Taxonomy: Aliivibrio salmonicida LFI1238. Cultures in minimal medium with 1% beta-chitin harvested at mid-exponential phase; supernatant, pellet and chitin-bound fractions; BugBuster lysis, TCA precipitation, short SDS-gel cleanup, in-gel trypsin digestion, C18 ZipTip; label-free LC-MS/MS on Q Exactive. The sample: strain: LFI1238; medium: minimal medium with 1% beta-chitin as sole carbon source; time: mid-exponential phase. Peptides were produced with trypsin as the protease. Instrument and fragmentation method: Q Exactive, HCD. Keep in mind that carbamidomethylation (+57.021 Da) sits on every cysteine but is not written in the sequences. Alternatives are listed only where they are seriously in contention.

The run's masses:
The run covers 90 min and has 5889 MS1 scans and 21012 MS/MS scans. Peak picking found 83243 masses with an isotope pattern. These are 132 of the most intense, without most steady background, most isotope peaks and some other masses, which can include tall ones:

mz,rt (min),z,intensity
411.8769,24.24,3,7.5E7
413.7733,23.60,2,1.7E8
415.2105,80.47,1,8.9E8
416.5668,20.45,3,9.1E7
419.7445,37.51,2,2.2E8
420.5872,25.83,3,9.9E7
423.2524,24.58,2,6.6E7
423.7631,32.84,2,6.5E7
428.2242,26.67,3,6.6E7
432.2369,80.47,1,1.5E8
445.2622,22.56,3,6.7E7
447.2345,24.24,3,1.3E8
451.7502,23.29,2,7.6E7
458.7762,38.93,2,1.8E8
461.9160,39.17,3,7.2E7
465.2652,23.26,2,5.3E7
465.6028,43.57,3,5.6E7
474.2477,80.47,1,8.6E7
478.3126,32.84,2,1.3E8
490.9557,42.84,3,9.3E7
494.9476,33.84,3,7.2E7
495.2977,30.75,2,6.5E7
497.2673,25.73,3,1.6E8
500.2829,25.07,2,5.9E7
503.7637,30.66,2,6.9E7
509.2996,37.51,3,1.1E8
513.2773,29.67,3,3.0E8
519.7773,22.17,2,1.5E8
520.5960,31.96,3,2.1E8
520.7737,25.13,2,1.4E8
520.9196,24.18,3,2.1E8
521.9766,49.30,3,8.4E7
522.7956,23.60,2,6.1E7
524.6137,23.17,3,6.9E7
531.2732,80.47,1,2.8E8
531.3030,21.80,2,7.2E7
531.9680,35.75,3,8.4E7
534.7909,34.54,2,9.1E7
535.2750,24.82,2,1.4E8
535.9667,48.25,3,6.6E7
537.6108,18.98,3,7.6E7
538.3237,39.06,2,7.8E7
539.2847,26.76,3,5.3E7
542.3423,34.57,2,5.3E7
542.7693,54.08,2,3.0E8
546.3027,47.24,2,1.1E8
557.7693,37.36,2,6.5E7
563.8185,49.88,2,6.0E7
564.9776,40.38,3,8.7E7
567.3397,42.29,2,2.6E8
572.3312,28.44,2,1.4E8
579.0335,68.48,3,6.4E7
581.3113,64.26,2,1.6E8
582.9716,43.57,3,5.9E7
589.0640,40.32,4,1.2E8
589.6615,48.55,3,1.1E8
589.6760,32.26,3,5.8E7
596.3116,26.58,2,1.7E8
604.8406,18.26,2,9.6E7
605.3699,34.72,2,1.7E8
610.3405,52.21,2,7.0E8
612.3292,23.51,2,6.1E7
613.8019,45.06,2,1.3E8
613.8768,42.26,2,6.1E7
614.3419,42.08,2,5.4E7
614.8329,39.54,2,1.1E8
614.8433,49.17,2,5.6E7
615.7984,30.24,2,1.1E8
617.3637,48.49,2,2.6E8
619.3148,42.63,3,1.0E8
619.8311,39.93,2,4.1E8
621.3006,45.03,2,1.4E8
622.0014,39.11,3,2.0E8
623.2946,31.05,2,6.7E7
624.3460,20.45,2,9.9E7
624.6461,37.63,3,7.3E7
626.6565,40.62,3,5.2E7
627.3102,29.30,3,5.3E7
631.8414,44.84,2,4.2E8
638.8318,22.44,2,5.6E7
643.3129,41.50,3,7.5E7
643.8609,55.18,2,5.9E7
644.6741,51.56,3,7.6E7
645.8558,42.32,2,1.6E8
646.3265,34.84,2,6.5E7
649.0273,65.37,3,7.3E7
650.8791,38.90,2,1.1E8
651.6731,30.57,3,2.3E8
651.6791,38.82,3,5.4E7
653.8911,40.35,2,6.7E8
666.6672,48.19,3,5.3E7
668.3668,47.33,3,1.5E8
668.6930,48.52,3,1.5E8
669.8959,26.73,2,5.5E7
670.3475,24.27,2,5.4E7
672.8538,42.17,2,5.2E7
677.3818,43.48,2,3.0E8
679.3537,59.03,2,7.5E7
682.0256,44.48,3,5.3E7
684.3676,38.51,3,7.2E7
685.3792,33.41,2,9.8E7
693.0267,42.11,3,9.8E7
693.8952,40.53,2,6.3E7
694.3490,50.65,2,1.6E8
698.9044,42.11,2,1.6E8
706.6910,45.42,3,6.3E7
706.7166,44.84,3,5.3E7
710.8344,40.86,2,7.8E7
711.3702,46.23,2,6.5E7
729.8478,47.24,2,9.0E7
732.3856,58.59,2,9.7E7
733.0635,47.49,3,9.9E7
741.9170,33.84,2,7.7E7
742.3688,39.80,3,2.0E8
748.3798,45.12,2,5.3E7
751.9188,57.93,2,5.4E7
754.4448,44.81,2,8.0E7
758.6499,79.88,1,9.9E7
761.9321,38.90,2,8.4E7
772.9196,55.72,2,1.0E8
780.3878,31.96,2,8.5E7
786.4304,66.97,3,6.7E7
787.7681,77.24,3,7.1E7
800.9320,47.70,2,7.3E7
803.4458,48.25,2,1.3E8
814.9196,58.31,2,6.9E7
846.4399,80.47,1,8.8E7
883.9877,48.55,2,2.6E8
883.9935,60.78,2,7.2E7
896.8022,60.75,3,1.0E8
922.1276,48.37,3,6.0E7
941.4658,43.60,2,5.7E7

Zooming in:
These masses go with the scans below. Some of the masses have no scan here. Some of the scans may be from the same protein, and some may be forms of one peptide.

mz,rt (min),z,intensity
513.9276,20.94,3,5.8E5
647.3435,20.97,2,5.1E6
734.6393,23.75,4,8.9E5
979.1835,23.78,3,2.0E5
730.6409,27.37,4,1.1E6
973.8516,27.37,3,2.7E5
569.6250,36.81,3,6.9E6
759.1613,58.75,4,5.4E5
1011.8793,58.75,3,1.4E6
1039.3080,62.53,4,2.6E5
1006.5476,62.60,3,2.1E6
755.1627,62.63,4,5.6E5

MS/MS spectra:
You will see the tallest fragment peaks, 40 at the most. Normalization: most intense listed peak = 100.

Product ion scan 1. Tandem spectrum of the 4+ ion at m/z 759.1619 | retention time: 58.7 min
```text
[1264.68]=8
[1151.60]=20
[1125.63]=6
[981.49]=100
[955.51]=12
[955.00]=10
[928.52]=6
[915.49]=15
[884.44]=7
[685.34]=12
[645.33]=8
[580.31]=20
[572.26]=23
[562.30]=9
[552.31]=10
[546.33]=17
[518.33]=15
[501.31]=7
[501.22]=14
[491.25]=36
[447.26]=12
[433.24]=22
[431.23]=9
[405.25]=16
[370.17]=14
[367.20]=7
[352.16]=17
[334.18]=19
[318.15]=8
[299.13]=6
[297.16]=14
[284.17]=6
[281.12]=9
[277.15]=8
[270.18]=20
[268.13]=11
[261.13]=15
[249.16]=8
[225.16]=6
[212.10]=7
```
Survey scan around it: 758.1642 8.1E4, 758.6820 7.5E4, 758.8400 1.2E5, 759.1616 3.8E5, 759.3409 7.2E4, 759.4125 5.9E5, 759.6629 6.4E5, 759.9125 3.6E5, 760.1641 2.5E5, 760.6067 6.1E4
Fragment matches: 212.10 int PGG | 249.16 int LY-CO | 261.13 int LM(ox) | 270.18 b3 | 277.15 int LY | 284.17 y2 | 297.16 int PAQ | 299.13 int PGGS | 318.15 int M(ox)LG | 334.18 int GLY | 370.17 int PGGSA | 405.25 a4 | 431.23 int YIPG | 433.24 b4 | 447.26 int GLYI | 491.25 y9++ | 501.22 y4 | 518.33 a5 | 546.33 b5 | 572.26 y5 | 645.33 int PSTVLM(ox) | 685.34 y6 | 884.44 y8 | 915.49 b10 | 955.00 y18++ | 955.51 y18++ isotope | 981.49 y9 | 1125.63 b12 | 1151.60 y11 | 1264.68 y12
Interpretation: VGLYIPGGSAPLPSTVLM(ox)LGIPAQIAGCHK
Estimated confidence: high, 90%

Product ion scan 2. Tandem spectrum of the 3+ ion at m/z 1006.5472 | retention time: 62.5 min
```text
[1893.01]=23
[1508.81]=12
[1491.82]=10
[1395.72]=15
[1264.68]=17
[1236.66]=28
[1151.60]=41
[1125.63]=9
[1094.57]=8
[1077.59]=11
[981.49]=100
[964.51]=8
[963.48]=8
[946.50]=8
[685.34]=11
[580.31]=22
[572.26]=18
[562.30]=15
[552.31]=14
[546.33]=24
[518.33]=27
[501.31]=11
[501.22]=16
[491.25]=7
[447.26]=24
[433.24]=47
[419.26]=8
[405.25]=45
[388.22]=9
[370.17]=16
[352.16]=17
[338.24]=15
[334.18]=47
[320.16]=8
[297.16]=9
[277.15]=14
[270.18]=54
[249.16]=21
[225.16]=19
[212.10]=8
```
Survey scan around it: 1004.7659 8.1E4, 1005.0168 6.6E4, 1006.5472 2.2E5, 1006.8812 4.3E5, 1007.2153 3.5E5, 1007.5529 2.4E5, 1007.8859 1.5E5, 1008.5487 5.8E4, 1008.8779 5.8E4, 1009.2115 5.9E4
Compared with scan 1, the neutral mass is about 16.00 Da lighter. Shared peaks include that scan's b12, y4, y5, y6, y9, y9++, y11 and y12.
Fragment matches: 212.10 int PGG | 249.16 int LY-CO | 270.18 b3 | 277.15 int LY | 297.16 int PAQ | 334.18 int GLY | 370.17 int PGGSA | 405.25 a4 | 433.24 b4 | 447.26 int GLYI | 491.25 y9++ | 501.22 y4 | 518.33 a5 | 546.33 b5 | 572.26 y5 | 685.34 y6 | 981.49 y9 | 1094.57 y10 | 1125.63 b12 | 1151.60 y11 | 1236.66 y25++ | 1264.68 y12 | 1395.72 y13 | 1491.82 b16-H2O | 1508.81 y14 | 1893.01 y18
Interpretation: VGLYIPGGSAPLPSTVLMLGIPAQIAGCHK
Estimated confidence: high, 90%

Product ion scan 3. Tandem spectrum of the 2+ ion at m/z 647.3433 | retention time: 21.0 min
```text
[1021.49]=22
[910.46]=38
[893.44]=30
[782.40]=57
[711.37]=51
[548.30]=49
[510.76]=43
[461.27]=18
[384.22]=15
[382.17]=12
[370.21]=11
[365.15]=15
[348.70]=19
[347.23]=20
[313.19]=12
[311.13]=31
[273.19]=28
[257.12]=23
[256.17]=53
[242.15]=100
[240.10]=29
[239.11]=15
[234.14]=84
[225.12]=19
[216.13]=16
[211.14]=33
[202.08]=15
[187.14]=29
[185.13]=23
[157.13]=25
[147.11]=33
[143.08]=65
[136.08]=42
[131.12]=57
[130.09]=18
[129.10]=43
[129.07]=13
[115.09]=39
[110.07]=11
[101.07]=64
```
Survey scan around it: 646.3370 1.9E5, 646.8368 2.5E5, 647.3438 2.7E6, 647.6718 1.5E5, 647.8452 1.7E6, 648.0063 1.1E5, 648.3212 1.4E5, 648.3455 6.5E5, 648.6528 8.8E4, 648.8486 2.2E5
Fragment matches: 101.07 imm Q | 115.09 a2 | 129.10 y1-H2O | 130.09 y1-NH3 | 136.08 imm Y | 143.08 b2 | 147.11 y1 | 157.13 int AL-CO | 185.13 int AL | 202.08 int SN | 216.13 y2-H2O | 234.14 y2 | 242.15 int LQ | 256.17 b3 | 257.12 int QQ | 313.19 int ALQ | 347.23 y3 | 365.15 int YSN | 370.21 int LQQ | 384.22 b4 | 461.27 y4 | 510.76 y9-H2O++ | 548.30 y5 | 711.37 y6 | 782.40 y7 | 893.44 y8-NH3 | 910.46 y8 | 1021.49 y9-NH3
Interpretation: AALQQAYSNISK
Estimated confidence: very high, 99%

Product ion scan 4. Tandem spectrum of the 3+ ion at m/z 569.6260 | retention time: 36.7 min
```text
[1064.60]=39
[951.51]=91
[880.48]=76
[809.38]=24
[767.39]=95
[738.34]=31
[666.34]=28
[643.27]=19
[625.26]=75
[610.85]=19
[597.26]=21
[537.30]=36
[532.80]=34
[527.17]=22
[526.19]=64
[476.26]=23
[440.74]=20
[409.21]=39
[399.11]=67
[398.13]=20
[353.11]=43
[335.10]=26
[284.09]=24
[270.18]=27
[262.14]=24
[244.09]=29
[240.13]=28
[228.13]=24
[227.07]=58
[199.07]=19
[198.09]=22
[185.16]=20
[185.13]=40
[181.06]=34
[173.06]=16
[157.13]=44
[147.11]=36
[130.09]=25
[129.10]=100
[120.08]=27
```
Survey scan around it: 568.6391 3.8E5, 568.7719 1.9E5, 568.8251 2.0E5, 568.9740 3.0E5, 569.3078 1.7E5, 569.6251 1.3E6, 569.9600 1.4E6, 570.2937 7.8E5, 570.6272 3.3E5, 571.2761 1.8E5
Fragment matches: 120.08 imm F | 129.10 y1-H2O | 130.09 y1-NH3 | 147.11 y1 | 157.13 int LA-CO | 173.06 int DG | 185.13 int LA | 227.07 b2-NH3 | 228.13 int AGV | 244.09 b2 | 262.14 y2 | 270.18 int GVL | 284.09 b3-NH3 | 398.13 b4-H2O | 399.11 b4-NH3 | 409.21 y3 | 440.74 y7++ | 476.26 y8++ | 526.19 b6-H2O | 527.17 b6-NH3 | 532.80 y9++ | 537.30 y4 | 610.85 y11++ | 625.26 b7-H2O | 643.27 b7 | 666.34 y5 | 738.34 b8-H2O | 767.39 y6 | 809.38 b9-H2O | 880.48 y7 | 951.51 y8 | 1064.60 y9
Interpretation: QDGDAGVLALTEKFDK
Estimated confidence: very high, 99%

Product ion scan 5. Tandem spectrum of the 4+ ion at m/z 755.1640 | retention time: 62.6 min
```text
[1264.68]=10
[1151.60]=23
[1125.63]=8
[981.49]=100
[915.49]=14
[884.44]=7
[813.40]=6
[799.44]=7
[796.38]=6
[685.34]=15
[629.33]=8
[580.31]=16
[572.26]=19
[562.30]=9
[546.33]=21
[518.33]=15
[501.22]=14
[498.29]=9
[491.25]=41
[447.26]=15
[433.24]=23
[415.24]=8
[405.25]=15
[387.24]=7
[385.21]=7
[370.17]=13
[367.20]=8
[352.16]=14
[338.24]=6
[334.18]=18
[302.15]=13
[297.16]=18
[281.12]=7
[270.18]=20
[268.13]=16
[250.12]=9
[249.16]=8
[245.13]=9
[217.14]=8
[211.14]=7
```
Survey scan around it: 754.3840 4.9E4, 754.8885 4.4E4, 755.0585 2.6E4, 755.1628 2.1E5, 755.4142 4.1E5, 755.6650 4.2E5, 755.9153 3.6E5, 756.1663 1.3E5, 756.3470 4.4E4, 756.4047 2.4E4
The same neutral mass as scan 2, at another charge and at about the same time. Shared peaks include scan 2's b12, y4, y5, y6, y9, y9++, y11 and y12.
Fragment matches: 211.14 int IP | 217.14 int LM-CO | 245.13 int LM | 270.18 b3 | 297.16 int PAQ | 302.15 int MLG | 334.18 int GLY | 370.17 int PGGSA | 385.21 int PSTV | 405.25 a4 | 415.24 b4-H2O | 433.24 b4 | 447.26 int GLYI | 491.25 y9++ | 498.29 int PSTVL | 501.22 y4 | 518.33 a5 | 546.33 b5 | 572.26 y5 | 629.33 int PSTVLM | 685.34 y6 | 796.38 y7-NH3 | 813.40 y7 | 884.44 y8 | 915.49 b10 | 981.49 y9 | 1125.63 b12 | 1151.60 y11 | 1264.68 y12
Interpretation: VGLYIPGGSAPLPSTVLMLGIPAQIAGCHK
Estimated confidence: high, 90%

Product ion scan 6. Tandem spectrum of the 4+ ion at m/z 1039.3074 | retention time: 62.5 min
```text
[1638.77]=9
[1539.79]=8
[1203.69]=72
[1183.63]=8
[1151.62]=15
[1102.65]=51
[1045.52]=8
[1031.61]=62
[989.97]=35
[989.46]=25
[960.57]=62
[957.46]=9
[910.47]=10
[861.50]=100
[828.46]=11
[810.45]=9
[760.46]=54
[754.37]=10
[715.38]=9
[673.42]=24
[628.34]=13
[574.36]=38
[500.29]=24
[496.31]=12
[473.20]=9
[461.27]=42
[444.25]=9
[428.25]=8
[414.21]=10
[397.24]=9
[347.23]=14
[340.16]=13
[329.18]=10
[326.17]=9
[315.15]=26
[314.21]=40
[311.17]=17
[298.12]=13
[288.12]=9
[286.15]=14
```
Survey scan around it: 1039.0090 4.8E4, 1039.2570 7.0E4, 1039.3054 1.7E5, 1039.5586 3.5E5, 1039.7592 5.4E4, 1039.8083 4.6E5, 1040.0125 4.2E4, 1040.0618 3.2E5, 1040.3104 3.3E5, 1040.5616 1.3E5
Fragment matches: 286.15 int VW | 288.12 int TEG | 311.17 int QSL-H2O | 314.21 b3 | 315.15 int WQ | 329.18 int QSL | 347.23 y3 | 414.21 int VWQ | 428.25 int VINT | 444.25 y4-NH3 | 461.27 y4 | 473.20 int QQDT | 500.29 b4 | 574.36 y5 | 628.34 b5 | 673.42 y6 | 715.38 b6 | 760.46 y7 | 810.45 b7-H2O | 828.46 b7 | 861.50 y8 | 960.57 y9 | 1031.61 y10 | 1102.65 y11 | 1183.63 b21++ | 1203.69 y12
Interpretation: TLVWQSLSNSQQDTVLQRPAITEGANITAAVTSVINTVK
Estimated confidence: high, 90%

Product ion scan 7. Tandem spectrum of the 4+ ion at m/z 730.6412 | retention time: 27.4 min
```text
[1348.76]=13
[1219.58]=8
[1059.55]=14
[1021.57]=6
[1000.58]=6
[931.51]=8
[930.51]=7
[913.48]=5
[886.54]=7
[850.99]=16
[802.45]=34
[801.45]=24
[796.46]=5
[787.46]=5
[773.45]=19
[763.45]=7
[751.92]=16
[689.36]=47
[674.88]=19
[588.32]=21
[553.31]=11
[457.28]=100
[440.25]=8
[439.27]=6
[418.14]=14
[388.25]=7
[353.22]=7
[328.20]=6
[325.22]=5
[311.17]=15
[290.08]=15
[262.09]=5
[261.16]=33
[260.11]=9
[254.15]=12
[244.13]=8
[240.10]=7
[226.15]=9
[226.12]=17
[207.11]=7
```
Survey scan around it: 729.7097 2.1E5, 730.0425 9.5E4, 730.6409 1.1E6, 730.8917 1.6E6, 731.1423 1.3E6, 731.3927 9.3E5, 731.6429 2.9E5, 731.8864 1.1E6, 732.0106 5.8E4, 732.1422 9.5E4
Fragment matches: 226.12 int PQ | 226.15 int KP | 244.13 y2-NH3 | 254.15 int PGV | 260.11 int VC | 261.16 y2 | 262.09 int CE-CO | 290.08 int CE | 311.17 b3-NH3 | 328.20 b3 | 353.22 int PGVV | 418.14 int CEQ | 439.27 y4-H2O | 440.25 y4-NH3 | 457.28 y4 | 553.31 b5 | 588.32 y5 | 674.88 b12++ | 689.36 y6 | 751.92 b14++ | 763.45 b7 | 801.45 b15++ | 802.45 y7 | 850.99 b16++ | 913.48 y8-NH3 | 930.51 y8 | 931.51 y8 isotope | 1059.55 y9 | 1219.58 y10 | 1348.76 b12
Interpretation: AQKPQPIKVETQPGVVCEQITMPVNK
Estimated confidence: very high, 99%

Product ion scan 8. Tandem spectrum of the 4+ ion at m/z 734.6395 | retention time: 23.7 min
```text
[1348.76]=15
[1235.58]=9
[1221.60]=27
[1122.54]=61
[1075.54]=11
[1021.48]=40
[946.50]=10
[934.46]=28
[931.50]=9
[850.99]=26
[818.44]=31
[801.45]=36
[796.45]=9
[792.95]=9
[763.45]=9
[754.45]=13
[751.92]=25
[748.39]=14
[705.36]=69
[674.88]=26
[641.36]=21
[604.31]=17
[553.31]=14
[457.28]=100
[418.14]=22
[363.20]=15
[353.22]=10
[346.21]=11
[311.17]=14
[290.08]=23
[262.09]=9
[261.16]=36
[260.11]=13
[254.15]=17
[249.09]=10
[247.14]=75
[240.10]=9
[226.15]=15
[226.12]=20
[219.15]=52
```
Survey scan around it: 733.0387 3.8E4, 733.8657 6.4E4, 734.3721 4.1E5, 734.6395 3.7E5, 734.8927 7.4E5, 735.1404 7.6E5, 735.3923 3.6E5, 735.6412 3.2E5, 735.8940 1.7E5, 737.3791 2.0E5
Against scan 7, this peptide measures about 15.99 Da heavier. Recurring here: that scan's b7, b12, b12++, b14++, b15++, b16++, y2 and y4. Moved by the same mass: scan 7's y5 to 604.31, y6 to 705.36, y7 to 818.44, y8 to 946.50, y9 to 1075.54.
Fragment matches: 226.12 int PQ | 226.15 int KP | 249.09 int TM(ox) | 254.15 int PGV | 260.11 int VC | 261.16 y2 | 262.09 int CE-CO | 290.08 int CE | 311.17 b3-NH3 | 353.22 int PGVV | 418.14 int CEQ | 457.28 y4 | 553.31 b5 | 604.31 y5 | 641.36 y6-CH4SO | 674.88 b12++ | 705.36 y6 | 751.92 b14++ | 754.45 y7-CH4SO | 763.45 b7 | 801.45 b15++ | 818.44 y7 | 850.99 b16++ | 946.50 y8 | 1075.54 y9 | 1235.58 y10 | 1348.76 b12
Interpretation: AQKPQPIKVETQPGVVCEQITM(ox)PVNK
Estimated confidence: very high, 99%
Likely co-fragmented peptide: VFVTSGENSALSTR (2+, m/z 734.37): 247.14 b2 | 346.21 b3 | 363.20 y3 | 748.39 y7 | 934.46 y9 | 1021.48 y10 | 1122.54 y11 | 1221.60 y12

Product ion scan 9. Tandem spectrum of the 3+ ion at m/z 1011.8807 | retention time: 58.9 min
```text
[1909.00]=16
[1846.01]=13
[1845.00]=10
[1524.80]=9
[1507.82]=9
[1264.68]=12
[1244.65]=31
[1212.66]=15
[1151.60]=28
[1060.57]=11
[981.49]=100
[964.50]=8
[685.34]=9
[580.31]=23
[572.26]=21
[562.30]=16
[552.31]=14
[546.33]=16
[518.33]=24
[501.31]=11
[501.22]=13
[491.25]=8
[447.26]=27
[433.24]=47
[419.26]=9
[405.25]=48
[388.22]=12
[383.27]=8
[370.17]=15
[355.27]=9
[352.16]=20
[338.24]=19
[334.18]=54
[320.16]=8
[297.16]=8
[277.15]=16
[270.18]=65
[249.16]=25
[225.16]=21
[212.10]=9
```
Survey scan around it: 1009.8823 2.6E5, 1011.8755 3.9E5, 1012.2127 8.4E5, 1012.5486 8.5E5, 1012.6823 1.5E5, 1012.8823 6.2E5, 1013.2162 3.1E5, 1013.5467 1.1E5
The same neutral mass as scan 1, at another charge and at about the same time. The peaks in common include that scan's b5, y4, y5, y6, y9, y9++, y11 and y12.
Fragment matches: 212.10 int PGG | 249.16 int LY-CO | 270.18 b3 | 277.15 int LY | 297.16 int PAQ | 334.18 int GLY | 370.17 int PGGSA | 405.25 a4 | 433.24 b4 | 447.26 int GLYI | 491.25 y9++ | 501.22 y4 | 518.33 a5 | 546.33 b5 | 572.26 y5 | 685.34 y6 | 981.49 y9 | 1151.60 y11 | 1212.66 y25-CH4SO++ | 1244.65 y25++ | 1264.68 y12 | 1524.80 y14 | 1845.00 y18-CH4SO | 1846.01 y18-CH4SO isotope | 1909.00 y18
Interpretation: VGLYIPGGSAPLPSTVLM(ox)LGIPAQIAGCHK
Estimated confidence: high, 90%

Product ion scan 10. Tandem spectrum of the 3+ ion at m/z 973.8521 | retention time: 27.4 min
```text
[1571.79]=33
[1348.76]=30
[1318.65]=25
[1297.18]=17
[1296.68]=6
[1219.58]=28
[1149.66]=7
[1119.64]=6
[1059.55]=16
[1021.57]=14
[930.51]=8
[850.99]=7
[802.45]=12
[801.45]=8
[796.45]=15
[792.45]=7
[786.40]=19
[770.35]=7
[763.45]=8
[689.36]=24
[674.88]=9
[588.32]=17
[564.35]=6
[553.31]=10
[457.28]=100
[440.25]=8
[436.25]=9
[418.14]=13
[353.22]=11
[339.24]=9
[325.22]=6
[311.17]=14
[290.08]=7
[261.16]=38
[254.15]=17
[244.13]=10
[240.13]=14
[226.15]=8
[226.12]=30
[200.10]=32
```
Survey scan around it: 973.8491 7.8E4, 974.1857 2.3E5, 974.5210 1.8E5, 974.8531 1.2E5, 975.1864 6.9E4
The same neutral mass as scan 7, in a different charge state and at about the same time. The peaks in common include that scan's y2, y4, y5, y6, y7, y8, y9 and y10.
Fragment matches: 200.10 b2 | 226.12 int PQ | 226.15 int KP | 244.13 y2-NH3 | 254.15 int PGV | 261.16 y2 | 290.08 int CE | 311.17 b3-NH3 | 339.24 int PIK | 353.22 int PGVV | 418.14 int CEQ | 436.25 int PQPI | 440.25 y4-NH3 | 457.28 y4 | 553.31 b5 | 564.35 int PQPIK | 588.32 y5 | 674.88 b12++ | 689.36 y6 | 763.45 b7 | 786.40 y14++ | 792.45 b15-H2O++ | 801.45 b15++ | 802.45 y7 | 850.99 b16++ | 930.51 y8 | 1059.55 y9 | 1119.64 b10 | 1219.58 y10 | 1296.68 y23++ | 1297.18 y23++ isotope | 1318.65 y11 | 1348.76 b12 | 1571.79 y14
Interpretation: AQKPQPIKVETQPGVVCEQITMPVNK
Estimated confidence: very high, 99%

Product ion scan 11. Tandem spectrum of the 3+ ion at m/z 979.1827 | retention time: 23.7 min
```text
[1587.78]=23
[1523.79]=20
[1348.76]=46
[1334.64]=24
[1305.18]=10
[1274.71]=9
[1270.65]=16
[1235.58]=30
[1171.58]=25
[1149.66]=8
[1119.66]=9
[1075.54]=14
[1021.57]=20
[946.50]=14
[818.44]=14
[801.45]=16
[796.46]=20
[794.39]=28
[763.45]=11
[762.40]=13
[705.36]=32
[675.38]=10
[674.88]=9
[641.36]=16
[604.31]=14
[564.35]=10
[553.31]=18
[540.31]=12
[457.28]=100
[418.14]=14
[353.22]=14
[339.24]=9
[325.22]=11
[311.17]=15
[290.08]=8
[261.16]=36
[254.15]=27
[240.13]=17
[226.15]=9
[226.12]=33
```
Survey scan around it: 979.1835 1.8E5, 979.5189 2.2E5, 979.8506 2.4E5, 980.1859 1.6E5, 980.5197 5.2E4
The same neutral mass as scan 8, in a different charge state and at about the same time. The peaks in common include that scan's y2, y4, y5, y6, y7, y8, y9 and y10.
Fragment matches: 226.12 int PQ | 226.15 int KP | 254.15 int PGV | 261.16 y2 | 290.08 int CE | 311.17 b3-NH3 | 339.24 int PIK | 353.22 int PGVV | 418.14 int CEQ | 457.28 y4 | 540.31 y5-CH4SO | 553.31 b5 | 564.35 int PQPIK | 604.31 y5 | 641.36 y6-CH4SO | 674.88 b12++ | 675.38 b12++ isotope | 705.36 y6 | 762.40 y14-CH4SO++ | 763.45 b7 | 794.39 y14++ | 801.45 b15++ | 818.44 y7 | 946.50 y8 | 1075.54 y9 | 1119.66 b10 | 1171.58 y10-CH4SO | 1235.58 y10 | 1270.65 y11-CH4SO | 1334.64 y11 | 1348.76 b12 | 1523.79 y14-CH4SO | 1587.78 y14
Interpretation: AQKPQPIKVETQPGVVCEQITM(ox)PVNK
Estimated confidence: very high, 99%

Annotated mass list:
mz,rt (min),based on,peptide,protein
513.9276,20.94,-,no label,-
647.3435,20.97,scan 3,AALQQAYSNISK,hisD
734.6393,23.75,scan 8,AQKPQPIKVETQPGVVCEQITM(ox)PVNK,hisD
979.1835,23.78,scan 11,AQKPQPIKVETQPGVVCEQITM(ox)PVNK,hisD
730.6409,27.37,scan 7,AQKPQPIKVETQPGVVCEQITMPVNK,hisD
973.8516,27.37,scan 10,AQKPQPIKVETQPGVVCEQITMPVNK,hisD
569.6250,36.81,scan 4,QDGDAGVLALTEKFDK,hisD
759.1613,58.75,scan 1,VGLYIPGGSAPLPSTVLM(ox)LGIPAQIAGCHK,hisD
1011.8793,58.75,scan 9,VGLYIPGGSAPLPSTVLM(ox)LGIPAQIAGCHK,hisD
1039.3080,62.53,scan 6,TLVWQSLSNSQQDTVLQRPAITEGANITAAVTSVINTVK,hisD
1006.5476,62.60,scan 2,VGLYIPGGSAPLPSTVLMLGIPAQIAGCHK,hisD
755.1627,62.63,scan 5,VGLYIPGGSAPLPSTVLMLGIPAQIAGCHK,hisD

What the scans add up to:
- Scans 1, 2, 3, 4, 5, 6, 7, 8, 9, 10 and 11: 5 peptides of Histidinol dehydrogenase (hisD, B6EJ88). These scans cover residues 3-57, 83-94 and 98-153 of its 431 residues.